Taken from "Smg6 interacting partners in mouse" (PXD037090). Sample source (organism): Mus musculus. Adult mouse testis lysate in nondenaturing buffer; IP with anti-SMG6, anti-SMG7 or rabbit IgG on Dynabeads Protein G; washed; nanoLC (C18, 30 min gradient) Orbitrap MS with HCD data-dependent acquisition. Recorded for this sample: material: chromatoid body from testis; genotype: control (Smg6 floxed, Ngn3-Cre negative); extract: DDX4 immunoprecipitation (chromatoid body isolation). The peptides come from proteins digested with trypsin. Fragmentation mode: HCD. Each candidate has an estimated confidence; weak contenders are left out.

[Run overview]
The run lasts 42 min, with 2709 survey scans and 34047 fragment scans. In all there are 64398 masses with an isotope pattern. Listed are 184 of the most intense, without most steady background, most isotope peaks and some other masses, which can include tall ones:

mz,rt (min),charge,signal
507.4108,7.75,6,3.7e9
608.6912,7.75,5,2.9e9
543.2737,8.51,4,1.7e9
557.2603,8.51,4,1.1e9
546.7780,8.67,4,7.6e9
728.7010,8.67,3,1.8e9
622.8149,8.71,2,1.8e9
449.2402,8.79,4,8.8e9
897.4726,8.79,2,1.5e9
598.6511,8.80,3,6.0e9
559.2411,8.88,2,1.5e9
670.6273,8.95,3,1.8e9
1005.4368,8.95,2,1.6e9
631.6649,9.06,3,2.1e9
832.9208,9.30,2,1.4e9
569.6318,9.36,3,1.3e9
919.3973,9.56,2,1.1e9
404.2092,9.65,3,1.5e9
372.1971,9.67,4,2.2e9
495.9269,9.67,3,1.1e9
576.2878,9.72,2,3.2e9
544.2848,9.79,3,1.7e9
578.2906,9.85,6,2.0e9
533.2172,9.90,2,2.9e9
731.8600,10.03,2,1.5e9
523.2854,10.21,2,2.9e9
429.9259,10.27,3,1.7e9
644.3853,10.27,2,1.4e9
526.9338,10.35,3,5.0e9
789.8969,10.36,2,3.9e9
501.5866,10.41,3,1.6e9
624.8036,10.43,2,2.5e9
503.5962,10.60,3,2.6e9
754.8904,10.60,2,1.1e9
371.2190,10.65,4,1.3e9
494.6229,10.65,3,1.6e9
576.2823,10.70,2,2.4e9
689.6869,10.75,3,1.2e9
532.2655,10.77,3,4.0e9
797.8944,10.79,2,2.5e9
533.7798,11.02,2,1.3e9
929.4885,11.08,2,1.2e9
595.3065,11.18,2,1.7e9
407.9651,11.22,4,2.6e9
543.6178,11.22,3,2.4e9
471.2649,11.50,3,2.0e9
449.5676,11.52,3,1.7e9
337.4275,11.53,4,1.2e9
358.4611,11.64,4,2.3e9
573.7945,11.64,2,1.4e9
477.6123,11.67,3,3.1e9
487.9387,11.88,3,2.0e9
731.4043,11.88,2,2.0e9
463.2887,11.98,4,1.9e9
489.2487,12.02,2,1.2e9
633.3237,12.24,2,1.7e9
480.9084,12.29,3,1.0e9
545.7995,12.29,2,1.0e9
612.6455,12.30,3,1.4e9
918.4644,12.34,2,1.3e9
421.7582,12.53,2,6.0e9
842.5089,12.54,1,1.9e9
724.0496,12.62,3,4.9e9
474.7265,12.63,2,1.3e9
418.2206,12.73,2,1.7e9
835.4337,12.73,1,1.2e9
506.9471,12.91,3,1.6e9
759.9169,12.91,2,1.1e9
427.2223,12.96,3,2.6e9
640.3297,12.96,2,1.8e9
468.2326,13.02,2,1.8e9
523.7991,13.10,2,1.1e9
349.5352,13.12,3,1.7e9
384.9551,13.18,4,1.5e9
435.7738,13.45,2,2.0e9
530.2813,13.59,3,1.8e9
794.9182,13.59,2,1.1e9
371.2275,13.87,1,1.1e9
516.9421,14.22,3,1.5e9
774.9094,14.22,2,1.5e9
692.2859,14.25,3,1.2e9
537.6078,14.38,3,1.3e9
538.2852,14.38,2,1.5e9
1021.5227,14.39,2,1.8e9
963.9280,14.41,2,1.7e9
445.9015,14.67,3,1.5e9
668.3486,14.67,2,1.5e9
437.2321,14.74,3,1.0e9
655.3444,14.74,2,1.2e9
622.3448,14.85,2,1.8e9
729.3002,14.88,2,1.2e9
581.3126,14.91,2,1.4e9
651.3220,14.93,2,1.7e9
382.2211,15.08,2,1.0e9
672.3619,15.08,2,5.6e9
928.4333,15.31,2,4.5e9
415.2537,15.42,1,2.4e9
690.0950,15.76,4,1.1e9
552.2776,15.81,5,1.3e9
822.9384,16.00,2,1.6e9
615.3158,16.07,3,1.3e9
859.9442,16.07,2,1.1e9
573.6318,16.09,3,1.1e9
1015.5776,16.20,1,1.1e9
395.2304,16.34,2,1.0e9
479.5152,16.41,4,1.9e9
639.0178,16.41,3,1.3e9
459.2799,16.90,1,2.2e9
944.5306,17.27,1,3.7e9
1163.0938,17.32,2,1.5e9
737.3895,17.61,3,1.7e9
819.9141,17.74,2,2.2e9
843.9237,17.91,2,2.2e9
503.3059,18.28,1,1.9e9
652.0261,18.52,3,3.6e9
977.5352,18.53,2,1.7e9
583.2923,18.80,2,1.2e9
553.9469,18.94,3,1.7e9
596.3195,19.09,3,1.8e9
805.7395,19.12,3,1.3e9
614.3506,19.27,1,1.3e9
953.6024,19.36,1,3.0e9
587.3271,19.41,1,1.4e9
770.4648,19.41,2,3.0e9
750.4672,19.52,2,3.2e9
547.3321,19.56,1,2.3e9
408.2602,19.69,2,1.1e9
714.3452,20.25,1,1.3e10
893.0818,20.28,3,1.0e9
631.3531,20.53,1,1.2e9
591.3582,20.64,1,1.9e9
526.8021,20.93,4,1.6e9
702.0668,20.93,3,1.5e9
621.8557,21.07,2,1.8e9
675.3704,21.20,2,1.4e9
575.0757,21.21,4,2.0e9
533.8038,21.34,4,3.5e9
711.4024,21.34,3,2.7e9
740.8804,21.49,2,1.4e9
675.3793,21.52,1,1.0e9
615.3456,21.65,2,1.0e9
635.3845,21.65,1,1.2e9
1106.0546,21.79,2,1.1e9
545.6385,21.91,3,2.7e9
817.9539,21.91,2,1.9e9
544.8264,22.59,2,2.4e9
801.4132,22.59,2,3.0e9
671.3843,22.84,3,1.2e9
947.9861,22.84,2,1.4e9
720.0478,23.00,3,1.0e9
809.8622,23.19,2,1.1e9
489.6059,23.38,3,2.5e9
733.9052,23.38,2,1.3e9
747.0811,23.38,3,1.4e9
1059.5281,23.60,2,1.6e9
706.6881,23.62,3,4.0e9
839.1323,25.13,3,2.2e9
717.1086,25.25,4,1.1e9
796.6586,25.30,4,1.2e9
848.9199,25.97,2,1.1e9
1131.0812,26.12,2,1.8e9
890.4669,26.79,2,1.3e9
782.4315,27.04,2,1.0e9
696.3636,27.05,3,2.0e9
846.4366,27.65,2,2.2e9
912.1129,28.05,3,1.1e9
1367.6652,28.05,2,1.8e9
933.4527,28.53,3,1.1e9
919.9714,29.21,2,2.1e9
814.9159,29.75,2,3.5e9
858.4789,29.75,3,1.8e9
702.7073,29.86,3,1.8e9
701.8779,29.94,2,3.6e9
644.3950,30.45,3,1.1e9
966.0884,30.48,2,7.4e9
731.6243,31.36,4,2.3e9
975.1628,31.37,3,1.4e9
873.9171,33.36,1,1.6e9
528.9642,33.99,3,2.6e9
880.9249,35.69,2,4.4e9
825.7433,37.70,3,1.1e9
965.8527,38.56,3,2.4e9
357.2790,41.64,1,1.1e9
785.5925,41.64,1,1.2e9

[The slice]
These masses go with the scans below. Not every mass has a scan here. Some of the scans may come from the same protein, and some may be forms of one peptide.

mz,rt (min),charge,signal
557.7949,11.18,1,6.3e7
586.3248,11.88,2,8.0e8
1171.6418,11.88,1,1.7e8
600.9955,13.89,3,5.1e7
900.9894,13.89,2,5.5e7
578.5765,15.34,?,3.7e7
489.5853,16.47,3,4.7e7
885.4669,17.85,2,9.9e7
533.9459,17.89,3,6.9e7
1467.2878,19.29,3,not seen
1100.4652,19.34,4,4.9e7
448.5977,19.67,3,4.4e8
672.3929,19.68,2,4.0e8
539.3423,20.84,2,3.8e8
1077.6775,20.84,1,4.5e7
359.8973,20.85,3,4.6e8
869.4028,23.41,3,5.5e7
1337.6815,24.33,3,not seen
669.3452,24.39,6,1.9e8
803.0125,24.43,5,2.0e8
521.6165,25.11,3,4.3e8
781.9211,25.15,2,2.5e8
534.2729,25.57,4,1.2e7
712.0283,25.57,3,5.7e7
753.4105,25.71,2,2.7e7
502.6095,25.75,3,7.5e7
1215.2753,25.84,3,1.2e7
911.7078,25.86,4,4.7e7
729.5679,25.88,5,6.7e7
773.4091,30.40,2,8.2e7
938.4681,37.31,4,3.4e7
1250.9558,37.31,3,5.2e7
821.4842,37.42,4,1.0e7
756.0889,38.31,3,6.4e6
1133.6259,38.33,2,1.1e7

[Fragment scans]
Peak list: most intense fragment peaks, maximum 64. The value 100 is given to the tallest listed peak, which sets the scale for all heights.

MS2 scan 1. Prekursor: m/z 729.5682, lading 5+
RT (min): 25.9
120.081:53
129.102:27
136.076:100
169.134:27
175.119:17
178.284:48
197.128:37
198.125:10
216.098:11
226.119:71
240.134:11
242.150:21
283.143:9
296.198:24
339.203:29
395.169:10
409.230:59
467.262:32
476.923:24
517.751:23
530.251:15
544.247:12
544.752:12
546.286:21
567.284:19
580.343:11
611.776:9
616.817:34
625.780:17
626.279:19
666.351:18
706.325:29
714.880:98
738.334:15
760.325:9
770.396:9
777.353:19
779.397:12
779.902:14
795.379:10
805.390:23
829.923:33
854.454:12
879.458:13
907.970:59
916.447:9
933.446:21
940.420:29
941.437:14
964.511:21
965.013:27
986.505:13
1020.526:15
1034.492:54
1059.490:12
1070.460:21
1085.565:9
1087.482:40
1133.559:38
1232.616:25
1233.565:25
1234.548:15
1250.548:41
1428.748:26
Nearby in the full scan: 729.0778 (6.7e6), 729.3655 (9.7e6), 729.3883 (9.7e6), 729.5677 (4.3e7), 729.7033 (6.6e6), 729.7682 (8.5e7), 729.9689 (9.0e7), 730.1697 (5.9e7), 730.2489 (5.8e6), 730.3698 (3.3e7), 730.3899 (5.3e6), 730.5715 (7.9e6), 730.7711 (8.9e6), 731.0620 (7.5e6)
Peak identities:
- 175.119: y1+
- 409.230: y3+
- 546.286: y4+
- 706.325: y5+
- 805.390: y6+
- 933.446: y7+
- 1034.492: y8+
- 517.751: y8++
- 1133.559: y9+
- 567.284: y9++
- 1232.616: y10+
- 616.817: y10++
- 666.351: y11++
- 1428.748: y12+
- 714.880: y12++
- 476.923: y12+++
- 779.397: y13++
- 829.923: y14++
- 879.458: y15++
- 907.970: y16++
- 964.511: y17++
- 395.169: b3+
- 777.353: b7+
- 940.420: b8+
- 1087.482: b9+
- 544.247: b9++
- 1250.548: b10+
- 625.780: b10++
- 738.334: b12++
- 770.396: y13-H2O++
- 760.325: b7-NH3+
- 1070.460: b9-NH3+
- 1059.490: a9+
- 169.134: internal-PV-CO
- 197.128: internal-PV
- 198.125: internal-PQ-CO
- 226.119: internal-PQ
- 242.150: internal-QL
- 296.198: internal-PVV
- 339.203: internal-PQL
- 467.262: internal-PQLQ
- 580.343: internal-PQLQL
- 120.081: F immonium
- 136.076: Y immonium
- 544.752: b9++ isotope
- 626.279: b10++ isotope
- 779.902: y13++ isotope
- 965.013: y17++ isotope
Candidate: QEHPGLDYFYPQLQLGVTEPVVVTQVC(cam)HPHR, 0.99

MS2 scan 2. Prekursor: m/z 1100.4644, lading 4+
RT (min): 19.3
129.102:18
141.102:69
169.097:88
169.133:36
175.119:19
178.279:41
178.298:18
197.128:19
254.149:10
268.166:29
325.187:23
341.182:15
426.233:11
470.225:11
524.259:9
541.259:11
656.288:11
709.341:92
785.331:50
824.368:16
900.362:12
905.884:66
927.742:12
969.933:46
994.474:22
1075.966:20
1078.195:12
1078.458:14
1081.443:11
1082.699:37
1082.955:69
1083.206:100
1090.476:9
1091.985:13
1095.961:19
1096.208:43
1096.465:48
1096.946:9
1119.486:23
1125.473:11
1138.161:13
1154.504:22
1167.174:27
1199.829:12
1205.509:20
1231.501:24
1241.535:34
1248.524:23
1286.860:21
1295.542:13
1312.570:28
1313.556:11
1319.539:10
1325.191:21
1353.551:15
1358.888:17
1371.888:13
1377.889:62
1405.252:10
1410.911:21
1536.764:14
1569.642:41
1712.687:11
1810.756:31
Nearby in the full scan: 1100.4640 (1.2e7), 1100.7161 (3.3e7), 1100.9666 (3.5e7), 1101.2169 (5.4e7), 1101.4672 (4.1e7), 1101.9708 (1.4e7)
Peak identities:
- 175.119: y1+
- 524.259: y3+
- 709.341: y5+
- 824.368: y6+
- 994.474: y8+
- 1154.504: y9+
- 1241.535: y10+
- 1312.570: y11+
- 1569.642: y13+
- 1810.756: y16+
- 905.884: y16++
- 969.933: y17++
- 1075.966: y19++
- 1119.486: y20++
- 1248.524: y22++
- 927.742: y24+++
- 1138.161: y30+++
- 1167.174: y31+++
- 1205.509: y32+++
- 1286.860: y34+++
- 1358.888: y36+++
- 1377.889: y37+++
- 1410.911: y38+++
- 1082.699: y39++++
- 169.097: b2+
- 268.166: b3+
- 325.187: b4+
- 426.233: b5+
- 541.259: b6+
- 656.288: b7+
- 785.331: b8+
- 900.362: b9+
- 1081.443: b20++
- 1295.542: y11-NH3+
- 141.102: a2+
- 1095.961: prec-H2O++++
- 1096.208: prec-NH3++++
- 169.133: internal-PV-CO
- 197.128: internal-PV
- 254.149: internal-PVG
- 341.182: internal-PDK
- 470.225: internal-PVGTD
- 1082.955: y39++++ isotope
- 1083.206: y39++++ 2nd isotope
- 1096.465: prec-NH3++++ isotope
Candidate: APVGTDDEDSGSATWEEREESPDKPGSPC(cam)ASC(cam)GLDGQWYR, 0.98

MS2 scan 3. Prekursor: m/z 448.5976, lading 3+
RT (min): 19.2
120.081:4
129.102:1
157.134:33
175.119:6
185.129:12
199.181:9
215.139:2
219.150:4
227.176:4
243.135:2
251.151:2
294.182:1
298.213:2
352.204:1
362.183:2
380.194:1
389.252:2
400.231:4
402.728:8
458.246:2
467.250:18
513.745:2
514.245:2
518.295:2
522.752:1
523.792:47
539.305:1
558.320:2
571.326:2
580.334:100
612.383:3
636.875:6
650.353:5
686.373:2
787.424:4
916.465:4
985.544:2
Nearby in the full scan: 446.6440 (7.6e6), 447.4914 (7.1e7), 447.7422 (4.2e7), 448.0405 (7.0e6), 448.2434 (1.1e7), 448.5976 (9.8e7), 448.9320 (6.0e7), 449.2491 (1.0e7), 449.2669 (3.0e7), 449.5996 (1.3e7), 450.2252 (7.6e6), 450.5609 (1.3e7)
Peak identities:
- 175.119: y1+
- 400.231: y3+
- 352.204: y5++
- 402.728: y6++
- 467.250: y7++
- 523.792: y8++
- 580.334: y9++
- 636.875: y10++
- 185.129: b2+
- 298.213: b3+
- 539.305: y4-NH3+
- 686.373: y5-NH3+
- 787.424: y6-NH3+
- 916.465: y7-NH3+
- 458.246: y7-H2O++
- 571.326: y9-H2O++
- 157.134: a2+
- 199.181: internal-LL-CO
- 215.139: internal-LE-CO
- 227.176: internal-LL
- 243.135: internal-LE
- 120.081: F immonium
Candidate: ALLLETFRPQR, 0.99

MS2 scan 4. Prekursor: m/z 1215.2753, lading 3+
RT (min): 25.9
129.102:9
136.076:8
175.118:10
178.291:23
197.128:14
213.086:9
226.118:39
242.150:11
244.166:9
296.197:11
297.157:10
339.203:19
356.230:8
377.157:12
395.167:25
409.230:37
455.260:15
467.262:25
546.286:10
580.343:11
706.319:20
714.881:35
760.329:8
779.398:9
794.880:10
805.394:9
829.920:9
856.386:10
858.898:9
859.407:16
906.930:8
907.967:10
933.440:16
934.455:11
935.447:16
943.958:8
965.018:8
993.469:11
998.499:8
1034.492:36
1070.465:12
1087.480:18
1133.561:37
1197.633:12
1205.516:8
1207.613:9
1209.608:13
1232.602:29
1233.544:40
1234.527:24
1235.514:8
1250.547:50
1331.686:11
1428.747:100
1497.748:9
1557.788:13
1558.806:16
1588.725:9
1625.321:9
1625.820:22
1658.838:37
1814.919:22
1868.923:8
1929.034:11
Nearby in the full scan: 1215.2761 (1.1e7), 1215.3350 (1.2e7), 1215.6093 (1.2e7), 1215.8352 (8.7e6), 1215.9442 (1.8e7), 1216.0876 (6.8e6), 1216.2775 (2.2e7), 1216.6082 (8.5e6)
Same neutral mass as scan 1, in a different charge state and at about the same time. Shared peaks include that scan's y7+, y8+, y9+, y12+, y12++, y13++, y14++ and y16++.
Peak identities:
- 175.118: y1+
- 409.230: y3+
- 546.286: y4+
- 706.319: y5+
- 805.394: y6+
- 933.440: y7+
- 1034.492: y8+
- 1133.561: y9+
- 1331.686: y11+
- 1428.747: y12+
- 714.881: y12++
- 1557.788: y13+
- 779.398: y13++
- 1658.838: y14+
- 829.920: y14++
- 1814.919: y16+
- 907.967: y16++
- 1197.633: y21++
- 1625.321: y28++
- 395.167: b3+
- 1087.480: b9+
- 1250.547: b10+
- 1588.725: b13+
- 794.880: b13++
- 858.898: b14++
- 943.958: b16++
- 377.157: b3-H2O+
- 760.329: b7-NH3+
- 1070.465: b9-NH3+
- 906.930: b15-NH3++
- 935.447: b16-NH3++
- 1209.608: prec-NH3+++
- 197.128: internal-PV
- 226.118: internal-PQ
- 242.150: internal-QL
- 296.197: internal-PVV
- 339.203: internal-PQL
- 467.262: internal-PQLQ
- 580.343: internal-PQLQL
- 136.076: Y immonium
- 859.407: b14++ isotope
- 1625.820: y28++ isotope
Candidate: QEHPGLDYFYPQLQLGVTEPVVVTQVC(cam)HPHR, 0.99

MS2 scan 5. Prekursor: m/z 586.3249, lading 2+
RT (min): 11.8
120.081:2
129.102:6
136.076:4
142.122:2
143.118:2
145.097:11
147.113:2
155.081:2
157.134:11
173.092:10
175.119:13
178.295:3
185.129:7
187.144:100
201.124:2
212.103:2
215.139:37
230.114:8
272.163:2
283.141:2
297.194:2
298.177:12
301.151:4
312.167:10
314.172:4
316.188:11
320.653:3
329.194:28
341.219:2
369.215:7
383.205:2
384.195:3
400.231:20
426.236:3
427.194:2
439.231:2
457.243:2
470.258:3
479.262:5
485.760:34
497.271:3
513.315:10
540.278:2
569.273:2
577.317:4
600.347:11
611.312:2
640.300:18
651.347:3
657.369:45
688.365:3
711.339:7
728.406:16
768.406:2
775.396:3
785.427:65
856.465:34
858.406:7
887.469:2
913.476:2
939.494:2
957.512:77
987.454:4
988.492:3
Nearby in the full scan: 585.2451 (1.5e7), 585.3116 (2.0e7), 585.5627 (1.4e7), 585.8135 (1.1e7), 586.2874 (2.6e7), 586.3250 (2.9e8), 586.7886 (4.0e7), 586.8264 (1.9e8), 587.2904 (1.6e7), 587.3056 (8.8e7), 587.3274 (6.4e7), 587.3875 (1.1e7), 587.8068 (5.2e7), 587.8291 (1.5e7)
Peak identities:
- 175.119: y1+
- 329.194: y3+
- 400.231: y4+
- 513.315: y5+
- 600.347: y6+
- 657.369: y7+
- 728.406: y8+
- 785.427: y9+
- 856.465: y10+
- 957.512: y11+
- 479.262: y11++
- 215.139: b2+
- 316.188: b3+
- 312.167: y3-NH3+
- 383.205: y4-NH3+
- 768.406: y9-NH3+
- 939.494: y11-H2O+
- 470.258: y11-H2O++
- 298.177: b3-H2O+
- 369.215: b4-H2O+
- 426.236: b5-H2O+
- 497.271: b6-H2O+
- 187.144: a2+
- 577.317: prec-H2O++
- 145.097: internal-TA-CO
- 155.081: internal-PG
- 157.134: internal-LA-CO
- 173.092: internal-TA
- 185.129: internal-LA
- 201.124: internal-SL
- 212.103: internal-TAG-H2O
- 230.114: internal-TAG
- 272.163: internal-SLA
- 301.151: internal-TAGA
Candidate: TITAGAGSLAPGR, 0.99

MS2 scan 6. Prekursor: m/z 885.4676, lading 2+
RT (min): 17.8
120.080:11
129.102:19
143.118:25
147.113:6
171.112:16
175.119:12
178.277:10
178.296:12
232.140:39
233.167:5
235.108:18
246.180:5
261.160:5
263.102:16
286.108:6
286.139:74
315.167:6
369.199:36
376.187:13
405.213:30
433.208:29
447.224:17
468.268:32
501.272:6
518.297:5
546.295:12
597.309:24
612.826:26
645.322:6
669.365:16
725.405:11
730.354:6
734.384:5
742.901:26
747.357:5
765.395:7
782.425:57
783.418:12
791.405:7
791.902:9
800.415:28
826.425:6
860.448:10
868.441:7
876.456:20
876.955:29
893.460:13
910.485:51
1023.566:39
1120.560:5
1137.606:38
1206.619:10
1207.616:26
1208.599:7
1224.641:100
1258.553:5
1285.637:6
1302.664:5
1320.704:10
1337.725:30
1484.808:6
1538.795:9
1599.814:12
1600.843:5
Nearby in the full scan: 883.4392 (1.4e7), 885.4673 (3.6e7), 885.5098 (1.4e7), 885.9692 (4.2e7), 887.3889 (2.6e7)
Peak identities:
- 175.119: y1+
- 232.140: y2+
- 369.199: y3+
- 468.268: y4+
- 597.309: y5+
- 725.405: y6+
- 782.425: y7+
- 910.485: y8+
- 1023.566: y9+
- 1137.606: y10+
- 1224.641: y11+
- 612.826: y11++
- 1337.725: y12+
- 669.365: y12++
- 1484.808: y13+
- 742.901: y13++
- 1599.814: y14+
- 800.415: y14++
- 171.112: b2+
- 286.139: b3+
- 433.208: b4+
- 546.295: b5+
- 860.448: b8+
- 1302.664: b12+
- 1538.795: b14+
- 765.395: y7-NH3+
- 893.460: y8-NH3+
- 1206.619: y11-H2O+
- 1207.616: y11-NH3+
- 1320.704: y12-NH3+
- 734.384: y13-NH3++
- 791.405: y14-H2O++
- 791.902: y14-NH3++
- 1285.637: b12-NH3+
- 143.118: a2+
- 405.213: a4+
- 518.297: a5+
- 876.456: prec-H2O++
- 876.955: prec-NH3++
- 233.167: internal-FL-CO
- 235.108: internal-DF-CO
- 261.160: internal-FL
- 263.102: internal-DF
- 315.167: internal-LSN
- 376.187: internal-DFL
- 120.080: F immonium
Candidate: AVDFLSNLQGKEVHGR, 0.99

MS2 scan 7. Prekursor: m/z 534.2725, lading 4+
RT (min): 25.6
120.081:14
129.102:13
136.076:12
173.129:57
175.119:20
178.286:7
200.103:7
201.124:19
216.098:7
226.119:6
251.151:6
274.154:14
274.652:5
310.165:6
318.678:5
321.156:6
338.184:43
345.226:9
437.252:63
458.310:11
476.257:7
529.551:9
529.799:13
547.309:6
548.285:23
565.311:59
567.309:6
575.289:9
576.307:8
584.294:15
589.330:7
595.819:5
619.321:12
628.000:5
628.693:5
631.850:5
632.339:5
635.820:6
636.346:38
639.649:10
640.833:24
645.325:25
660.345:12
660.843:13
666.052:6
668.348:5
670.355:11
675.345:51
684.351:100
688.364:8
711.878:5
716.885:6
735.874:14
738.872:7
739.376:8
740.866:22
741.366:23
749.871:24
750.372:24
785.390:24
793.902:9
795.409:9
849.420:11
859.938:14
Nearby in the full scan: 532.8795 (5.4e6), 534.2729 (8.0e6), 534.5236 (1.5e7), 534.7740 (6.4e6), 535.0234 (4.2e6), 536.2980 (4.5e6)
Peak identities:
- 175.119: y1+
- 338.184: y2+
- 437.252: y3+
- 565.311: y4+
- 636.346: y5+
- 318.678: y5++
- 738.872: y12++
- 859.938: y14++
- 645.325: y16+++
- 201.124: b2+
- 795.409: b7+
- 476.257: b8++
- 640.833: b11++
- 684.351: b12++
- 749.871: b13++
- 785.390: b14++
- 849.420: b15++
- 321.156: y2-NH3+
- 548.285: y4-NH3+
- 619.321: y5-NH3+
- 310.165: y5-NH3++
- 567.309: b10-H2O++
- 675.345: b12-H2O++
- 740.866: b13-H2O++
- 173.129: a2+
- 200.103: internal-AQ
- 216.098: internal-SQ
- 251.151: internal-IH
- 136.076: Y immonium
- 739.376: y12++ isotope
- 741.366: b13-H2O++ isotope
- 750.372: b13++ isotope
Candidate: SLSQEIHRLSESMAQVYR, 0.99

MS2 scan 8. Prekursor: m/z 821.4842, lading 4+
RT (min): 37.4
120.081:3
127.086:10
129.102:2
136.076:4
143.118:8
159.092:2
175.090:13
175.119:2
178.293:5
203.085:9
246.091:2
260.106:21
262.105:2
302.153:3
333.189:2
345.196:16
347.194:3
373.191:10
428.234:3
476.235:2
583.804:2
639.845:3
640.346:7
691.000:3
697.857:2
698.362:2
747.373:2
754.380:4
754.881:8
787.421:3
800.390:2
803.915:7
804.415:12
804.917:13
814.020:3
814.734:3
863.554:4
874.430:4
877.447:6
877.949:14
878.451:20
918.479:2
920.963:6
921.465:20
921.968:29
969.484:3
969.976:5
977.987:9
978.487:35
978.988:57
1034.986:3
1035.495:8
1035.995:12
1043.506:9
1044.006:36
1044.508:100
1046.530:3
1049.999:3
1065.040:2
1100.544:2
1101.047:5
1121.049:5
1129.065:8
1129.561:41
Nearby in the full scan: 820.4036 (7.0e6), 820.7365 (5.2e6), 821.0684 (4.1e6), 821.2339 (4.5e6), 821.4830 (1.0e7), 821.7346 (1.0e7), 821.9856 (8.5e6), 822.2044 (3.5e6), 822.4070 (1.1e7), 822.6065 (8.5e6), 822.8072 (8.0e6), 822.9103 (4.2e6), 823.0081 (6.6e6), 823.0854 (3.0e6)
Peak identities:
- 175.119: y1+
- 787.421: y7+
- 918.479: y8+
- 1046.530: y9+
- 814.020: b14++
- 863.554: b15++
Candidate: VLDVLLLHRLVLLEVPVVSQQMEELGLAR at M+1, 0.35

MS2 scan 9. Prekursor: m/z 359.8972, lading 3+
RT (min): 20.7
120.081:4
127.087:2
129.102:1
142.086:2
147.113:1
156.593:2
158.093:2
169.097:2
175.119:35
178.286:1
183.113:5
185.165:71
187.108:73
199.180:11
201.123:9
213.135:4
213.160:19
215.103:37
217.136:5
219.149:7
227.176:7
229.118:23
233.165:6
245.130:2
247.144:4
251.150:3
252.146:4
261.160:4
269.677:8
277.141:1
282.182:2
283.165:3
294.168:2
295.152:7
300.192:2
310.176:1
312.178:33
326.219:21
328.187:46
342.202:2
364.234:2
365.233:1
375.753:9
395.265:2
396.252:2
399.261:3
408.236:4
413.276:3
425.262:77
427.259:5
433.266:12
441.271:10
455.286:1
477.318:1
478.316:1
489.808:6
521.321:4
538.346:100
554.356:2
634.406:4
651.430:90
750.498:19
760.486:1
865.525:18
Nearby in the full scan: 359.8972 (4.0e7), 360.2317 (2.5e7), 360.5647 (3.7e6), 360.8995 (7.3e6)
Peak identities:
- 175.119: y1+
- 312.178: y2+
- 156.593: y2++
- 425.262: y3+
- 213.135: y3++
- 538.346: y4+
- 269.677: y4++
- 651.430: y5+
- 326.219: y5++
- 750.498: y6+
- 375.753: y6++
- 865.525: y7+
- 433.266: y7++
- 489.808: y8++
- 213.160: b2+
- 328.187: b3+
- 427.259: b4+
- 158.093: y1-NH3+
- 294.168: y2-H2O+
- 295.152: y2-NH3+
- 408.236: y3-NH3+
- 521.321: y4-NH3+
- 261.160: y4-NH3++
- 634.406: y5-NH3+
- 310.176: b3-H2O+
- 185.165: a2+
- 300.192: a3+
- 399.261: a4+
- 187.108: internal-DV-CO
- 199.180: internal-LL-CO
- 201.123: internal-LD-CO
- 215.103: internal-DV
- 227.176: internal-LL
- 229.118: internal-LD
- 251.150: internal-LH
- 364.234: internal-LLH
- 441.271: internal-LDVL
- 477.318: internal-LLLH
Candidate: VLDVLLLHR, 0.99

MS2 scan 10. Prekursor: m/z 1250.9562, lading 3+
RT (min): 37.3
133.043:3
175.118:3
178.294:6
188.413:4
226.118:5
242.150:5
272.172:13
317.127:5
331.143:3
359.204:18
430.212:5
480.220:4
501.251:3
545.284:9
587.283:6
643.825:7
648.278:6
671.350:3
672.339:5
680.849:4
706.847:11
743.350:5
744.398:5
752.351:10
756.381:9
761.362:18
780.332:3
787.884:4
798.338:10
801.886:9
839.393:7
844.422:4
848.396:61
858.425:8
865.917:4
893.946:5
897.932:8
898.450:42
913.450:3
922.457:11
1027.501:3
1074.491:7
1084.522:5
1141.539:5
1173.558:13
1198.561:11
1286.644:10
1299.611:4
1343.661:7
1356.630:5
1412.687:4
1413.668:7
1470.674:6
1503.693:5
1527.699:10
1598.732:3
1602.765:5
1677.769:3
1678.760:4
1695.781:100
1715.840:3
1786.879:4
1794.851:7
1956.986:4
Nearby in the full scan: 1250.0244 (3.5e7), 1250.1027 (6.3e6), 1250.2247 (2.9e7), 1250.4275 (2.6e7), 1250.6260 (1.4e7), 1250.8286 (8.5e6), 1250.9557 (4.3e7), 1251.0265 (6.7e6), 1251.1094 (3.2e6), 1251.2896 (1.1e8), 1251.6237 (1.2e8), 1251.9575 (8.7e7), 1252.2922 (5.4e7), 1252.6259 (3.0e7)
Peak identities:
- 175.118: y1+
- 272.172: y2+
- 359.204: y3+
- 545.284: y4+
- 898.450: y7+
- 1027.501: y8+
- 1084.522: y9+
- 1141.539: y10+
- 1198.561: y11+
- 1299.611: y12+
- 1356.630: y13+
- 1470.674: y15+
- 1527.699: y16+
- 1598.732: y17+
- 1695.781: y18+
- 848.396: y18++
- 1794.851: y19+
- 897.932: y19++
- 648.278: b5+
- 761.362: b6+
- 1074.491: b9+
- 1173.558: b10+
- 587.283: b10++
- 1286.644: b11+
- 643.825: b11++
- 1343.661: b12+
- 672.339: b12++
- 1503.693: b13+
- 752.351: b13++
- 1602.765: b14+
- 801.886: b14++
- 1715.840: b15+
- 1786.879: b16+
- 893.946: b16++
- 922.457: b17++
- 1956.986: b18+
- 1677.769: y18-H2O+
- 1678.760: y18-NH3+
- 839.393: y18-H2O++
- 743.350: b6-H2O+
- 913.450: b17-H2O++
- 226.118: internal-PQ
- 242.150: internal-LAG
- 317.127: internal-GC(cam)V
- 331.143: internal-LGC(cam)
- 430.212: internal-VLGC(cam)
- 133.043: C(cam) immonium
Candidate: SEFFHLPSEVLGC(cam)VLAGLVPAGGGGTGGGEPQQWSPR, 0.90

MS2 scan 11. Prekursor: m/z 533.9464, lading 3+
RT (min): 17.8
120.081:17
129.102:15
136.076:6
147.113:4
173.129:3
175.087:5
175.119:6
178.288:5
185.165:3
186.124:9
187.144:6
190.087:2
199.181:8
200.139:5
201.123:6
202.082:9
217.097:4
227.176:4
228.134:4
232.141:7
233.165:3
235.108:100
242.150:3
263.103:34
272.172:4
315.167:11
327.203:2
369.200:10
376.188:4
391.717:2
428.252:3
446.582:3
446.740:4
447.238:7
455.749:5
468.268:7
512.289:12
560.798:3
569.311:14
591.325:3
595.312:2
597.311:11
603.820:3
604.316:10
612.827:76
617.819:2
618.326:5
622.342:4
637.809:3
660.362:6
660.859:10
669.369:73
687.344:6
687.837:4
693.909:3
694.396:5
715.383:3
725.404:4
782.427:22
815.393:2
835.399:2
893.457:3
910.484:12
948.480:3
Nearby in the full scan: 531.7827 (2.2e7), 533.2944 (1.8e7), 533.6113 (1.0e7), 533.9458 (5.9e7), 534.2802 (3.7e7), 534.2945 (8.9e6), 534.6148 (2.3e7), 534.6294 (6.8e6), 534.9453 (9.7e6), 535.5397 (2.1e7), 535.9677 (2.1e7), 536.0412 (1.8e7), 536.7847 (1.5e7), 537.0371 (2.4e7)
Relative to scan 6, the neutral mass is about 170.10 Da lighter. Recurring here: scan 6's y3+, y4+, y5+, y6+, y7+, y8+, y11++ and y12++. Moved by the same mass: that scan's b4+ to 263.103 (b2+ here), b5+ to 376.188 (b3+ here).
Peak identities:
- 175.119: y1+
- 232.141: y2+
- 369.200: y3+
- 468.268: y4+
- 597.311: y5+
- 725.404: y6+
- 782.427: y7+
- 391.717: y7++
- 910.484: y8+
- 455.749: y8++
- 512.289: y9++
- 569.311: y10++
- 612.827: y11++
- 669.369: y12++
- 446.582: y12+++
- 263.103: b2+
- 376.188: b3+
- 893.457: y8-NH3+
- 446.740: y8-H2O++
- 447.238: y8-NH3++
- 560.798: y10-NH3++
- 603.820: y11-H2O++
- 604.316: y11-NH3++
- 660.362: y12-H2O++
- 660.859: y12-NH3++
- 235.108: a2+
- 173.129: internal-LS-CO
- 186.124: internal-GK
- 200.139: internal-NL-CO
- 201.123: internal-LS
- 202.082: internal-SN
- 228.134: internal-NL
- 242.150: internal-LQ
- 315.167: internal-LSN
- 428.252: internal-LSNL
- 120.081: F immonium
Candidate: DFLSNLQGKEVHGR, 0.99

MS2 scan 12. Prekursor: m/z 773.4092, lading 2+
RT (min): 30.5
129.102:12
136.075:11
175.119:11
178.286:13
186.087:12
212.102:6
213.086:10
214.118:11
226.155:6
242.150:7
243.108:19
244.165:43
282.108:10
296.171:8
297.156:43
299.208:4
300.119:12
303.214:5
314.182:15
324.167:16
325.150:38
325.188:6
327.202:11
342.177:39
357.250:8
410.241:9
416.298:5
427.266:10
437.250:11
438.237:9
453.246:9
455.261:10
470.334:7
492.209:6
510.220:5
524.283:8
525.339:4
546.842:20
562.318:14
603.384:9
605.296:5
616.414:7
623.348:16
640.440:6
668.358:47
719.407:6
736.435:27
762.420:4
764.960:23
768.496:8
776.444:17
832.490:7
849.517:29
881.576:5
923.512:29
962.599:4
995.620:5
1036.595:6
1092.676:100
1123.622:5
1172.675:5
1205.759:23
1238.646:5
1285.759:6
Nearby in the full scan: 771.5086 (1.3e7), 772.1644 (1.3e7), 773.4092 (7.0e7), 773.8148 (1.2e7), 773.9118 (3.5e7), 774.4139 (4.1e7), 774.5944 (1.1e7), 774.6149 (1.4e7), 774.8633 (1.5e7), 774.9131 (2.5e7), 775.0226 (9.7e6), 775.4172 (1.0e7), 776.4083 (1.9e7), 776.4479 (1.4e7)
Peak identities:
- 175.119: y1+
- 303.214: y2+
- 416.298: y3+
- 616.414: y5+
- 776.444: y6+
- 923.512: y7+
- 1036.595: y8+
- 1123.622: y9+
- 562.318: y9++
- 1238.646: y10+
- 668.358: y11++
- 510.220: b5+
- 492.209: b5-H2O+
- 605.296: b6-H2O+
Candidate: (pyro)-QVPDSLFC(cam)SLLKR, 0.99

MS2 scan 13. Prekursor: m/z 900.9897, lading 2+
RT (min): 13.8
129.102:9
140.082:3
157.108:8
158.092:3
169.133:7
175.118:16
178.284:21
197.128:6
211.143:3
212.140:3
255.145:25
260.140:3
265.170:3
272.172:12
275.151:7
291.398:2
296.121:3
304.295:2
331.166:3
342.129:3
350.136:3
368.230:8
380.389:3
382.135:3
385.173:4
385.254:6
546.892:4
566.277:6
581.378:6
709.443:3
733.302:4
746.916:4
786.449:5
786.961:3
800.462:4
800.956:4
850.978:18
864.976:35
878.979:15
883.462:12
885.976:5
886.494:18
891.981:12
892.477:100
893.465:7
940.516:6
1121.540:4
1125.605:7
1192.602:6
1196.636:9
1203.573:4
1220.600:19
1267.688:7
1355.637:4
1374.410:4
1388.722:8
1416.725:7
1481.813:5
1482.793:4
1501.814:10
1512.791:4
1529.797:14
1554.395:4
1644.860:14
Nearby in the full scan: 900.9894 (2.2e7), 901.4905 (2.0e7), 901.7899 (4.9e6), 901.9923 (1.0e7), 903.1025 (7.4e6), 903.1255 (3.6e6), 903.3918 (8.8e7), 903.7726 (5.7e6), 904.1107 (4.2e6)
Peak identities:
- 175.118: y1+
- 272.172: y2+
- 385.254: y3+
- 581.378: y5+
- 709.443: y7+
- 940.516: y10+
- 1125.605: y12+
- 1196.636: y13+
- 1267.688: y14+
- 1481.813: y16+
- 1644.860: y17+
- 1220.600: b13+
- 1416.725: b15+
- 1529.797: b16+
- 157.108: y1-H2O+
- 158.092: y1-NH3+
- 255.145: y2-NH3+
- 368.230: y3-NH3+
- 566.277: b12-H2O++
- 1203.573: b13-NH3+
- 1512.791: b16-NH3+
- 1192.602: a13+
- 1388.722: a15+
- 1501.814: a16+
- 891.981: prec-H2O++
- 892.477: prec-NH3++
- 169.133: internal-PV-CO
- 197.128: internal-PV
- 211.143: internal-LP
Candidate: RYLTAAGQGSSGAPVLPR, 0.99

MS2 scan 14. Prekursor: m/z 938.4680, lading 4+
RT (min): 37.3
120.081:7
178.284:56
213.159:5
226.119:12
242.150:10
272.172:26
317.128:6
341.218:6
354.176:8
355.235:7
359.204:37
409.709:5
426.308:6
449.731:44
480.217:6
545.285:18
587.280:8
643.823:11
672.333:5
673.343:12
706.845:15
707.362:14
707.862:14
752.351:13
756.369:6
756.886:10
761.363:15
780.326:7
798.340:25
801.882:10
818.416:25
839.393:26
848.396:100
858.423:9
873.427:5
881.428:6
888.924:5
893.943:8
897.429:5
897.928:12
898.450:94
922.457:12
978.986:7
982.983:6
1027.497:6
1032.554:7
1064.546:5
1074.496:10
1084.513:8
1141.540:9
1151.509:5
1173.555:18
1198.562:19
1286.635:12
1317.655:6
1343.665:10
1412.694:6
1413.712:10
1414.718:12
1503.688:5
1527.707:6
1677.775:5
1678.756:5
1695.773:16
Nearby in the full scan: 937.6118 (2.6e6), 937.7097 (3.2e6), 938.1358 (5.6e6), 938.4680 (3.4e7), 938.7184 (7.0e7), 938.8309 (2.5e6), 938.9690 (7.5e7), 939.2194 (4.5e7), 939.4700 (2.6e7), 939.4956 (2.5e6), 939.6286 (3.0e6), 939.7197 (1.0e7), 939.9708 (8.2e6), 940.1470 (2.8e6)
Same neutral mass as scan 10, in a different charge state and at about the same time. Recurring here: that scan's y8+, y9+, y10+, y11+, y16+, y18+, y18++ and y19++.
Peak identities:
- 272.172: y2+
- 359.204: y3+
- 545.285: y4+
- 673.343: y5+
- 898.450: y7+
- 449.731: y7++
- 1027.497: y8+
- 1084.513: y9+
- 1141.540: y10+
- 1198.562: y11+
- 1527.707: y16+
- 1695.773: y18+
- 848.396: y18++
- 897.928: y19++
- 982.983: y21++
- 761.363: b6+
- 858.423: b7+
- 1074.496: b9+
- 1173.555: b10+
- 587.280: b10++
- 1286.635: b11+
- 643.823: b11++
- 1343.665: b12+
- 672.333: b12++
- 1503.688: b13+
- 752.351: b13++
- 801.882: b14++
- 893.943: b16++
- 922.457: b17++
- 978.986: b18++
- 881.428: y7-NH3+
- 1677.775: y18-H2O+
- 1678.756: y18-NH3+
- 839.393: y18-H2O++
- 888.924: y19-H2O++
- 213.159: internal-VL
- 226.119: internal-PQ
- 242.150: internal-LAG
- 317.128: internal-GC(cam)V
- 341.218: internal-VLAG
- 354.176: internal-PQQ
- 355.235: internal-LAGL
- 120.081: F immonium
Candidate: SEFFHLPSEVLGC(cam)VLAGLVPAGGGGTGGGEPQQWSPR, 0.99

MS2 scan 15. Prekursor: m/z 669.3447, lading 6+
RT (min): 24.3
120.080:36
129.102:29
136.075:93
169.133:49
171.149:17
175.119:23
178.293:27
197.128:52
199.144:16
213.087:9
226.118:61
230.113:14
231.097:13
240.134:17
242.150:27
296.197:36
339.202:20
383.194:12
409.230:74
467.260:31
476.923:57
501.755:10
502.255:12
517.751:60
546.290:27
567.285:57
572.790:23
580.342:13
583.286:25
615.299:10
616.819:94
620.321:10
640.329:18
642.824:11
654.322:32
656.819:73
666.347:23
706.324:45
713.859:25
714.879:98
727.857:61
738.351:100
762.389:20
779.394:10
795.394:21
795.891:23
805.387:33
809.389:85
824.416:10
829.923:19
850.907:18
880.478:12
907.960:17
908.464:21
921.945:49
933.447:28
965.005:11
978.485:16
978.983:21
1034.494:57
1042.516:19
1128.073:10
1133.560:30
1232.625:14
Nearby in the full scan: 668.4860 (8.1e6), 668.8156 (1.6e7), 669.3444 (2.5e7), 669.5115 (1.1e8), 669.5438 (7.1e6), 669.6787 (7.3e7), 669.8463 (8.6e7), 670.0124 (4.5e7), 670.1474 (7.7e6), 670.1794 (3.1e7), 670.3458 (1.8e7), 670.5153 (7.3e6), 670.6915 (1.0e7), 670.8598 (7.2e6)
Relative to scan 1, this peptide measures about 367.22 Da heavier. The peaks in common include scan 1's y9++, y10+, y10++, y11++, y12++, y12+++, y13++ and y14++. Shifted by that mass, divided by the ion's charge: that scan's b3+ to 762.389 (b7+ here), b9++ to 727.857 (b13++ here), b10++ to 809.389 (b14++ here), b12++ to 921.945 (b16++ here).
Peak identities:
- 175.119: y1+
- 409.230: y3+
- 546.290: y4+
- 706.324: y5+
- 805.387: y6+
- 933.447: y7+
- 1034.494: y8+
- 517.751: y8++
- 1133.560: y9+
- 567.285: y9++
- 1232.625: y10+
- 616.819: y10++
- 666.347: y11++
- 714.879: y12++
- 476.923: y12+++
- 779.394: y13++
- 829.923: y14++
- 240.134: b3+
- 762.389: b7+
- 572.790: b11++
- 654.322: b12++
- 727.857: b13++
- 809.389: b14++
- 921.945: b16++
- 978.485: b17++
- 1042.516: b18++
- 169.133: internal-PV-CO
- 171.149: internal-VV-CO
- 197.128: internal-PV
- 199.144: internal-VV
- 213.087: internal-TE-H2O
- 226.118: internal-PQ
- 230.113: internal-TQ
- 231.097: internal-TE
- 242.150: internal-QL
- 296.197: internal-PVV
- 339.202: internal-PQL
- 383.194: internal-PGLD
- 467.260: internal-PQLQ
- 580.342: internal-PQLQL
- 120.080: F immonium
- 136.075: Y immonium
- 978.983: b17++ isotope
Candidate: AAPKQEHPGLDYFYPQLQLGVTEPVVVTQVC(cam)HPHR, 0.99

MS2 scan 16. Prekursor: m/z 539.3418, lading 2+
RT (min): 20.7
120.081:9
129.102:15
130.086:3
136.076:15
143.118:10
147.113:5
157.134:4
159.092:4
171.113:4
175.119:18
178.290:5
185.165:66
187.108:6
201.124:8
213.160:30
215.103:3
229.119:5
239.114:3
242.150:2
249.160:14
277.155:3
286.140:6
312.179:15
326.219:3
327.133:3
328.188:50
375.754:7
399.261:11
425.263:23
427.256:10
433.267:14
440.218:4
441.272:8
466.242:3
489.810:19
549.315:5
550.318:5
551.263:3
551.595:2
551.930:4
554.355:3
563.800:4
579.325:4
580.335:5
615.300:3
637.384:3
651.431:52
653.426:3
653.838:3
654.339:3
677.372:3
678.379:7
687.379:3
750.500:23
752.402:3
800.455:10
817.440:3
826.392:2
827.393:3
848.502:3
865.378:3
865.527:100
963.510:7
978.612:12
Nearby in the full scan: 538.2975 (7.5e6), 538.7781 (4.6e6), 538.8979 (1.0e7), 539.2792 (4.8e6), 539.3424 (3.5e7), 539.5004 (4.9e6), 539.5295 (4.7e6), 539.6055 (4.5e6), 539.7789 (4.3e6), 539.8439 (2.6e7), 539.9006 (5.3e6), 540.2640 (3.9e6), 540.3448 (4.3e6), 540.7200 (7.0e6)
Same neutral mass as scan 9, in a different charge state and at about the same time. Shared peaks include that scan's y3+, y5+, y5++, y6+, y6++, y7+, y7++ and y8++.
Peak identities:
- 175.119: y1+
- 312.179: y2+
- 425.263: y3+
- 651.431: y5+
- 326.219: y5++
- 750.500: y6+
- 375.754: y6++
- 865.527: y7+
- 433.267: y7++
- 978.612: y8+
- 489.810: y8++
- 213.160: b2+
- 328.188: b3+
- 427.256: b4+
- 653.426: b6+
- 848.502: y7-NH3+
- 185.165: a2+
- 399.261: a4+
- 187.108: internal-DV-CO
- 201.124: internal-LD-CO
- 215.103: internal-DV
- 229.119: internal-LD
- 441.272: internal-LDVL
Candidate: VLDVLLLHR, 0.99

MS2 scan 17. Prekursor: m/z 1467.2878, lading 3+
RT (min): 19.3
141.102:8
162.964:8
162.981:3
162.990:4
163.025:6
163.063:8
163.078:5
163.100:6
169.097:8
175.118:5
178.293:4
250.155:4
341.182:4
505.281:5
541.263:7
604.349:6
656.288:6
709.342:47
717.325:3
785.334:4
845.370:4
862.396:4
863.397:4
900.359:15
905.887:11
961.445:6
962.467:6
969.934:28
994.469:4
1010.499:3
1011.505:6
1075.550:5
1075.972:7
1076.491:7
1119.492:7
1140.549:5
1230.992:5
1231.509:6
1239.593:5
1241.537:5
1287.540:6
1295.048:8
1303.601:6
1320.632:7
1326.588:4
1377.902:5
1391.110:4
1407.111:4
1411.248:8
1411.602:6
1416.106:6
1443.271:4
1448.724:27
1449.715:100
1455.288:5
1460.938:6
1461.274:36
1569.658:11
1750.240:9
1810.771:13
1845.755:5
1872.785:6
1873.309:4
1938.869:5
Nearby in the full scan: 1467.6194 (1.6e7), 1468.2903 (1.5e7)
Peak identities:
- 175.118: y1+
- 709.342: y5+
- 994.469: y8+
- 1241.537: y10+
- 1569.658: y13+
- 1810.771: y16+
- 905.887: y16++
- 1938.869: y17+
- 969.934: y17++
- 1075.972: y19++
- 1119.492: y20++
- 1326.588: y23++
- 1391.110: y24++
- 1750.240: y31++
- 1377.902: y37+++
- 1443.271: y39+++
- 169.097: b2+
- 541.263: b6+
- 656.288: b7+
- 785.334: b8+
- 900.359: b9+
- 1230.992: b23++
- 1295.048: b24++
- 1845.755: b35++
- 250.155: b3-H2O+
- 141.102: a2+
- 1460.938: prec-H2O+++
- 1461.274: prec-NH3+++
- 341.182: internal-PDK
Candidate: APVGTDDEDSGSATWEEREESPDKPGSPC(cam)ASC(cam)GLDGQWYR at M+1, 0.90

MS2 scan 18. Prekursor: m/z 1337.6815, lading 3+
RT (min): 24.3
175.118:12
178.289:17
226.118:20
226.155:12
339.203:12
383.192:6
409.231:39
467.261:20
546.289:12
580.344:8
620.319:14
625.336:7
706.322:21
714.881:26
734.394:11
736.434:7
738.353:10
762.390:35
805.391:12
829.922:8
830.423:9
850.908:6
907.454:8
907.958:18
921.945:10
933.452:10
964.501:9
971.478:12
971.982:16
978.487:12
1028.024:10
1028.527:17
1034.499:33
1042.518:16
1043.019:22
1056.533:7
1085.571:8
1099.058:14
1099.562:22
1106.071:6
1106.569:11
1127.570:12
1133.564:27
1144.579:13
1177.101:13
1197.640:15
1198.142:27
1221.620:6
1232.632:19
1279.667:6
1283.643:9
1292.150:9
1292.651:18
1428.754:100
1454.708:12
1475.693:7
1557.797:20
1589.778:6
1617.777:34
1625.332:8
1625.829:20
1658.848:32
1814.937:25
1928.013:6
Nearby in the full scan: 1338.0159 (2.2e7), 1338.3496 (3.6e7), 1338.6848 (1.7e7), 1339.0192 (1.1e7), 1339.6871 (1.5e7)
The same neutral mass as scan 15, in a different charge state and at about the same time. The peaks in common include that scan's y5+, y6+, y7+, y8+, y9+, y10+, y12++ and y14++.
Peak identities:
- 175.118: y1+
- 409.231: y3+
- 546.289: y4+
- 706.322: y5+
- 805.391: y6+
- 933.452: y7+
- 1034.499: y8+
- 1133.564: y9+
- 1232.632: y10+
- 1428.754: y12+
- 714.881: y12++
- 1557.797: y13+
- 1658.848: y14+
- 829.922: y14++
- 1814.937: y16+
- 1928.013: y17+
- 1197.640: y21++
- 1625.332: y28++
- 625.336: b6+
- 762.390: b7+
- 1144.579: b11+
- 1454.708: b13+
- 1617.777: b14+
- 921.945: b16++
- 978.487: b17++
- 1042.518: b18++
- 1099.058: b19++
- 1127.570: b20++
- 1177.101: b21++
- 1292.150: b23++
- 1283.643: b23-NH3++
- 734.394: a7+
- 1589.778: a14+
- 226.118: internal-PQ
- 226.155: internal-PK
- 339.203: internal-PQL
- 383.192: internal-PGLD
- 467.261: internal-PQLQ
- 580.344: internal-PQLQL
- 620.319: internal-PKQEH
- 830.423: y14++ isotope
- 1043.019: b18++ isotope
- 1099.562: b19++ isotope
- 1198.142: y21++ isotope
- 1292.651: b23++ isotope
- 1625.829: y28++ isotope
Candidate: AAPKQEHPGLDYFYPQLQLGVTEPVVVTQVC(cam)HPHR, 0.99

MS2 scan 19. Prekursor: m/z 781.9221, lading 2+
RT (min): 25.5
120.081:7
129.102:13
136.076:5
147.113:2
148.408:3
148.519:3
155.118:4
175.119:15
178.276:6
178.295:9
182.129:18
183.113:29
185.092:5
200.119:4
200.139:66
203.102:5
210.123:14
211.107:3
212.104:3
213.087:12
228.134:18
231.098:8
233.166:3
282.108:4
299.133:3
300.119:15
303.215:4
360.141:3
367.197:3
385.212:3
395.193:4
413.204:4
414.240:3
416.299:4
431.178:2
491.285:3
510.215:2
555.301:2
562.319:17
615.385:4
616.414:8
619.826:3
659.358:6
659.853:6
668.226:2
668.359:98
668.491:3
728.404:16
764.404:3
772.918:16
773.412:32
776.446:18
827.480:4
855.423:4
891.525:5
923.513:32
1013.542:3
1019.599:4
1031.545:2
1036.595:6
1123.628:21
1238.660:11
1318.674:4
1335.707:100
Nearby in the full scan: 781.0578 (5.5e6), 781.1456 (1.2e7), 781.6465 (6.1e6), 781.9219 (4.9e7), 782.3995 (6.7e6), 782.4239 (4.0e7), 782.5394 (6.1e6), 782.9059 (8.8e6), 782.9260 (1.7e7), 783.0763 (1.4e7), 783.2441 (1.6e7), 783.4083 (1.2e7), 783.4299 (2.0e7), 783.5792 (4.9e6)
Compared with scan 12, the neutral mass is about 17.03 Da heavier. Shared peaks include that scan's y5+, y6+, y7+, y8+, y9+, y9++, y10+ and y11++.
Peak identities:
- 175.119: y1+
- 303.215: y2+
- 416.299: y3+
- 616.414: y5+
- 776.446: y6+
- 923.513: y7+
- 1036.595: y8+
- 1123.628: y9+
- 562.319: y9++
- 1238.660: y10+
- 619.826: y10++
- 1335.707: y11+
- 668.359: y11++
- 228.134: b2+
- 1318.674: y11-NH3+
- 659.358: y11-H2O++
- 210.123: b2-H2O+
- 211.107: b2-NH3+
- 510.215: b5-NH3+
- 200.139: a2+
- 772.918: prec-H2O++
- 773.412: prec-NH3++
- 185.092: internal-PD-CO
- 213.087: internal-PD
- 282.108: internal-PDS-H2O
- 300.119: internal-PDS
- 413.204: internal-PDSL
- 120.081: F immonium
Candidate: QVPDSLFC(cam)SLLKR, 0.99

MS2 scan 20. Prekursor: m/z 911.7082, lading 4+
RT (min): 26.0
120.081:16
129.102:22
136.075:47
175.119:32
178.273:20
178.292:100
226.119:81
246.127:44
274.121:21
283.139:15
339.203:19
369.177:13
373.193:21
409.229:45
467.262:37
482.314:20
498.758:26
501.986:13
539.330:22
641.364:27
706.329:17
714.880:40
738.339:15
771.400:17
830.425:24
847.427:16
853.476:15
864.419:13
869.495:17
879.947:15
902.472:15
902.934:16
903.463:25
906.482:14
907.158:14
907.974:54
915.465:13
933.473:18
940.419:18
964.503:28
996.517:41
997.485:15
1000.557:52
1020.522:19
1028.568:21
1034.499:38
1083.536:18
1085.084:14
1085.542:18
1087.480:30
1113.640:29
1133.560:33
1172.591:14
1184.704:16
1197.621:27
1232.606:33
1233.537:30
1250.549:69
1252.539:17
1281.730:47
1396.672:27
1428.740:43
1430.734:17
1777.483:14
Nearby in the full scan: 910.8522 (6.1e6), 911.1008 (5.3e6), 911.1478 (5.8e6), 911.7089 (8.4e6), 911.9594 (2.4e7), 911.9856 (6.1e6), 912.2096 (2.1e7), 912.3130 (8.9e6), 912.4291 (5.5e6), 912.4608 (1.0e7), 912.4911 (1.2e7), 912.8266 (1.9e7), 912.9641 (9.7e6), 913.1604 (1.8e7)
The same neutral mass as scan 4, in a different charge state and at about the same time. Recurring here: scan 4's y3+, y5+, y8+, y9+, y12+, y12++, y16++ and y21++.
Peak identities:
- 175.119: y1+
- 409.229: y3+
- 706.329: y5+
- 1034.499: y8+
- 1133.560: y9+
- 1428.740: y12+
- 714.880: y12++
- 907.974: y16++
- 964.503: y17++
- 1085.084: y19++
- 1197.621: y21++
- 1172.591: y30+++
- 940.419: b8+
- 1087.480: b9+
- 1250.549: b10+
- 738.339: b12++
- 1233.537: b10-NH3+
- 339.203: internal-PQL
- 467.262: internal-PQLQ
- 120.081: F immonium
- 136.075: Y immonium
Candidate: QEHPGLDYFYPQLQLGVTEPVVVTQVC(cam)HPHR, 0.90
Further peaks fit a co-eluting peptide: SHKLFENALSVNNPALFNSLGPPLR [z=3] - y5+ 539.330, y9+ 1000.557, y10+ 1113.640, y12+ 1281.730

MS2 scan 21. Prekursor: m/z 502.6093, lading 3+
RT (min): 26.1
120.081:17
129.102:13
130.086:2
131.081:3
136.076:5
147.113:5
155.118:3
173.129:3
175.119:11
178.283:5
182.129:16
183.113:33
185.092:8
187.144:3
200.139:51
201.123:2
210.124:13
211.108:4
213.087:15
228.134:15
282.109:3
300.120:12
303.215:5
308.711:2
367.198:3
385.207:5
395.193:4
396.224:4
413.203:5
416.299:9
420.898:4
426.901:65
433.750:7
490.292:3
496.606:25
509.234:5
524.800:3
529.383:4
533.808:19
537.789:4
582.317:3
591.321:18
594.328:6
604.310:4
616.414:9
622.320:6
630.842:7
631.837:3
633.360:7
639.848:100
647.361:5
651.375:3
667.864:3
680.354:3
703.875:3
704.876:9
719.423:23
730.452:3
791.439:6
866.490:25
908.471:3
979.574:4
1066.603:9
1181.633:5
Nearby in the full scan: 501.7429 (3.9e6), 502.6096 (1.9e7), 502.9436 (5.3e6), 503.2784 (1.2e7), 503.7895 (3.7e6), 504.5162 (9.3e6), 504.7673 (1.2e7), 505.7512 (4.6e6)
Compared with scan 19, the neutral mass is about 57.02 Da lighter. Shared peaks include that scan's b2+, y1+, y2+, y3+ and y5+. Shifted by that mass, divided by the ion's charge: scan 19's y6+ to 719.423, y7+ to 866.490, y8+ to 979.574, y9+ to 1066.603, y9++ to 533.808.
Peak identities:
- 175.119: y1+
- 303.215: y2+
- 416.299: y3+
- 529.383: y4+
- 616.414: y5+
- 308.711: y5++
- 719.423: y6+
- 866.490: y7+
- 433.750: y7++
- 979.574: y8+
- 490.292: y8++
- 1066.603: y9+
- 533.808: y9++
- 1181.633: y10+
- 591.321: y10++
- 639.848: y11++
- 426.901: y11+++
- 228.134: b2+
- 524.800: y9-H2O++
- 582.317: y10-H2O++
- 630.842: y11-H2O++
- 210.124: b2-H2O+
- 211.108: b2-NH3+
- 509.234: b5-H2O+
- 622.320: b6-H2O+
- 200.139: a2+
- 496.606: prec-H2O+++
- 173.129: internal-SL-CO
- 183.113: internal-SL-H2O
- 185.092: internal-PD-CO
- 201.123: internal-SL
- 213.087: internal-PD
- 282.109: internal-PDS-H2O
- 300.120: internal-PDS
- 413.203: internal-PDSL
- 120.081: F immonium
Candidate: QVPDSLFCSLLKR, 0.99

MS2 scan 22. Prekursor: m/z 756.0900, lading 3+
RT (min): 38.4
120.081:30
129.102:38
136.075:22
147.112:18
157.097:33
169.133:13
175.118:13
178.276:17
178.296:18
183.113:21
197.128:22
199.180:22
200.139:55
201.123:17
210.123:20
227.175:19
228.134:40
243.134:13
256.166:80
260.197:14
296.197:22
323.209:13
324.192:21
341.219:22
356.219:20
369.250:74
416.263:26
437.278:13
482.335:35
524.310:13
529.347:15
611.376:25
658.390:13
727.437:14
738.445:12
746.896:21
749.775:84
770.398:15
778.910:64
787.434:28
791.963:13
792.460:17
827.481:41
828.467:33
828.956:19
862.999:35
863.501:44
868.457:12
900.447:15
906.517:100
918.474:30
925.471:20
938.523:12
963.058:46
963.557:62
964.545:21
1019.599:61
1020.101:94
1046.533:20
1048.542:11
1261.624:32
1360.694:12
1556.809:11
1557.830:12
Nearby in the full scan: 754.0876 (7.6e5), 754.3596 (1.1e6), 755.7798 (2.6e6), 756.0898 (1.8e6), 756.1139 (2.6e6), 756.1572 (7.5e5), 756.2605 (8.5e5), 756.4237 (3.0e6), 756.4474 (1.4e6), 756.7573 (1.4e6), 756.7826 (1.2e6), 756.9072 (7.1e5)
Peak identities:
- 175.118: y1+
- 416.263: y4+
- 529.347: y5+
- 658.390: y6+
- 787.434: y7+
- 918.474: y8+
- 1046.533: y9+
- 1261.624: y11+
- 1360.694: y12+
- 1556.809: y14+
- 778.910: y14++
- 157.097: b1+
- 256.166: b2+
- 369.250: b3+
- 482.335: b4+
- 611.376: b5+
- 129.102: a1+
- 296.197: internal-VPV
- 356.219: internal-LLE
Candidate: (carb)-LVLLEVPVVSQQMEELGLAR, 0.90

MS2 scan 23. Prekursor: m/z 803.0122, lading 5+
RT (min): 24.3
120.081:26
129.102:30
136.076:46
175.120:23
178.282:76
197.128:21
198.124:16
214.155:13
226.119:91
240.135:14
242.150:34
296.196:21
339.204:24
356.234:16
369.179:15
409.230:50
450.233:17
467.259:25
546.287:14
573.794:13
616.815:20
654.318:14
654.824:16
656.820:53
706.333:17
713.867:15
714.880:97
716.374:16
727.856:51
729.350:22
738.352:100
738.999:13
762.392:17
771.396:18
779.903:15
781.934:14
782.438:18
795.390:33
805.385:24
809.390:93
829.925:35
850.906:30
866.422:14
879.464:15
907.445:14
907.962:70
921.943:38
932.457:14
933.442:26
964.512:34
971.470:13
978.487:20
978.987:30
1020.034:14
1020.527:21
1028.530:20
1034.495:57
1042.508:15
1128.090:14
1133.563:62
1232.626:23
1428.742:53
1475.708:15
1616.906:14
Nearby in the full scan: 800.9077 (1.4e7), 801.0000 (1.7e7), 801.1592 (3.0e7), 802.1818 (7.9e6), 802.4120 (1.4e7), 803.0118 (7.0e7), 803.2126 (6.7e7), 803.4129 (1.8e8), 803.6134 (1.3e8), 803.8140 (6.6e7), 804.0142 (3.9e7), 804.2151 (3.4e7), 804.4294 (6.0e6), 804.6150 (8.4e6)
Same neutral mass as scan 15, at another charge and at about the same time. Recurring here: that scan's y6+, y7+, y8+, y9+, y10+, y10++, y12++ and y14++.
Peak identities:
- 175.120: y1+
- 409.230: y3+
- 546.287: y4+
- 706.333: y5+
- 805.385: y6+
- 933.442: y7+
- 1034.495: y8+
- 1133.563: y9+
- 1232.626: y10+
- 616.815: y10++
- 1428.742: y12+
- 714.880: y12++
- 829.925: y14++
- 879.464: y15++
- 907.962: y16++
- 964.512: y17++
- 1028.530: y18++
- 240.135: b3+
- 762.392: b7+
- 654.318: b12++
- 727.856: b13++
- 809.390: b14++
- 921.943: b16++
- 978.487: b17++
- 1042.508: b18++
- 1020.034: y18-NH3++
- 197.128: internal-PV
- 198.124: internal-PQ-CO
- 214.155: internal-QL-CO
- 226.119: internal-PQ
- 242.150: internal-QL
- 296.196: internal-PVV
- 339.204: internal-PQL
- 467.259: internal-PQLQ
- 120.081: F immonium
- 136.076: Y immonium
- 654.824: b12++ isotope
- 978.987: b17++ isotope
- 1020.527: y18-NH3++ isotope
Candidate: AAPKQEHPGLDYFYPQLQLGVTEPVVVTQVC(cam)HPHR, 0.99

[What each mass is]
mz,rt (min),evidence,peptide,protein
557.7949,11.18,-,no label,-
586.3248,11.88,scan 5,TITAGAGSLAPGR,Tdrd6
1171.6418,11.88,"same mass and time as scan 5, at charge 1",TITAGAGSLAPGR,Tdrd6
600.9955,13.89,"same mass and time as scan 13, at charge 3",RYLTAAGQGSSGAPVLPR,Tdrd6
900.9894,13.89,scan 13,RYLTAAGQGSSGAPVLPR,Tdrd6
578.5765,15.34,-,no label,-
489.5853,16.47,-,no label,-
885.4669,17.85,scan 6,AVDFLSNLQGKEVHGR,Tdrd6
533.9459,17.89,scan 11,DFLSNLQGKEVHGR,Tdrd6
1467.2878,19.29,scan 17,APVGTDDEDSGSATWEEREESPDKPGSPC(cam)ASC(cam)GLDGQWYR at M+1,Tdrd6
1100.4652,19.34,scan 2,APVGTDDEDSGSATWEEREESPDKPGSPC(cam)ASC(cam)GLDGQWYR,Tdrd6
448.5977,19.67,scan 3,ALLLETFRPQR,Tdrd6
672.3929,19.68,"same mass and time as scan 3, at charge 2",ALLLETFRPQR,Tdrd6
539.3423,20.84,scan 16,VLDVLLLHR,Tdrd6
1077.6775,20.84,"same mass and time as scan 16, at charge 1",VLDVLLLHR,Tdrd6
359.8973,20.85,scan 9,VLDVLLLHR,Tdrd6
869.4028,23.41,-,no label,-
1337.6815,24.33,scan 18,AAPKQEHPGLDYFYPQLQLGVTEPVVVTQVC(cam)HPHR,Tdrd6
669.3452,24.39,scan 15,AAPKQEHPGLDYFYPQLQLGVTEPVVVTQVC(cam)HPHR,Tdrd6
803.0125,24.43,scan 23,AAPKQEHPGLDYFYPQLQLGVTEPVVVTQVC(cam)HPHR,Tdrd6
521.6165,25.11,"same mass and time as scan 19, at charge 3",QVPDSLFC(cam)SLLKR,Tdrd6
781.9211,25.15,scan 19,QVPDSLFC(cam)SLLKR,Tdrd6
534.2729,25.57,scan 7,SLSQEIHRLSESMAQVYR,Tdrd6
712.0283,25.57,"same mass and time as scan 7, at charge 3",SLSQEIHRLSESMAQVYR,Tdrd6
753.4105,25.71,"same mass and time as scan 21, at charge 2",QVPDSLFCSLLKR,Tdrd6
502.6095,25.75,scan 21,QVPDSLFCSLLKR,Tdrd6
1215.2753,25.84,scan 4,QEHPGLDYFYPQLQLGVTEPVVVTQVC(cam)HPHR,Tdrd6
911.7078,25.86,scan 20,QEHPGLDYFYPQLQLGVTEPVVVTQVC(cam)HPHR,Tdrd6
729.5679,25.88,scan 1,QEHPGLDYFYPQLQLGVTEPVVVTQVC(cam)HPHR,Tdrd6
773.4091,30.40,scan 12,(pyro)-QVPDSLFC(cam)SLLKR,Tdrd6
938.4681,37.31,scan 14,SEFFHLPSEVLGC(cam)VLAGLVPAGGGGTGGGEPQQWSPR,Tdrd6
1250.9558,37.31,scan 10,SEFFHLPSEVLGC(cam)VLAGLVPAGGGGTGGGEPQQWSPR,Tdrd6
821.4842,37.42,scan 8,VLDVLLLHRLVLLEVPVVSQQMEELGLAR at M+1 (only a guess),"Tdrd6, if the peptide is right"
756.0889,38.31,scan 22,(carb)-LVLLEVPVVSQQMEELGLAR,Tdrd6
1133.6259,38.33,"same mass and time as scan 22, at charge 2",(carb)-LVLLEVPVVSQQMEELGLAR,Tdrd6

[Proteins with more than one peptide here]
- Scans 1, 2, 3, 4, 5, 6, 7, 9, 10, 11, 12, 13, 14, 15, 16, 17, 18, 19, 20, 21, 22 and 23: 13 peptides of Tudor domain-containing protein 6 (Tdrd6, P61407). These scans cover residues 104-263 and 270-338 of its 2134 residues. Scan 8 may belong here too.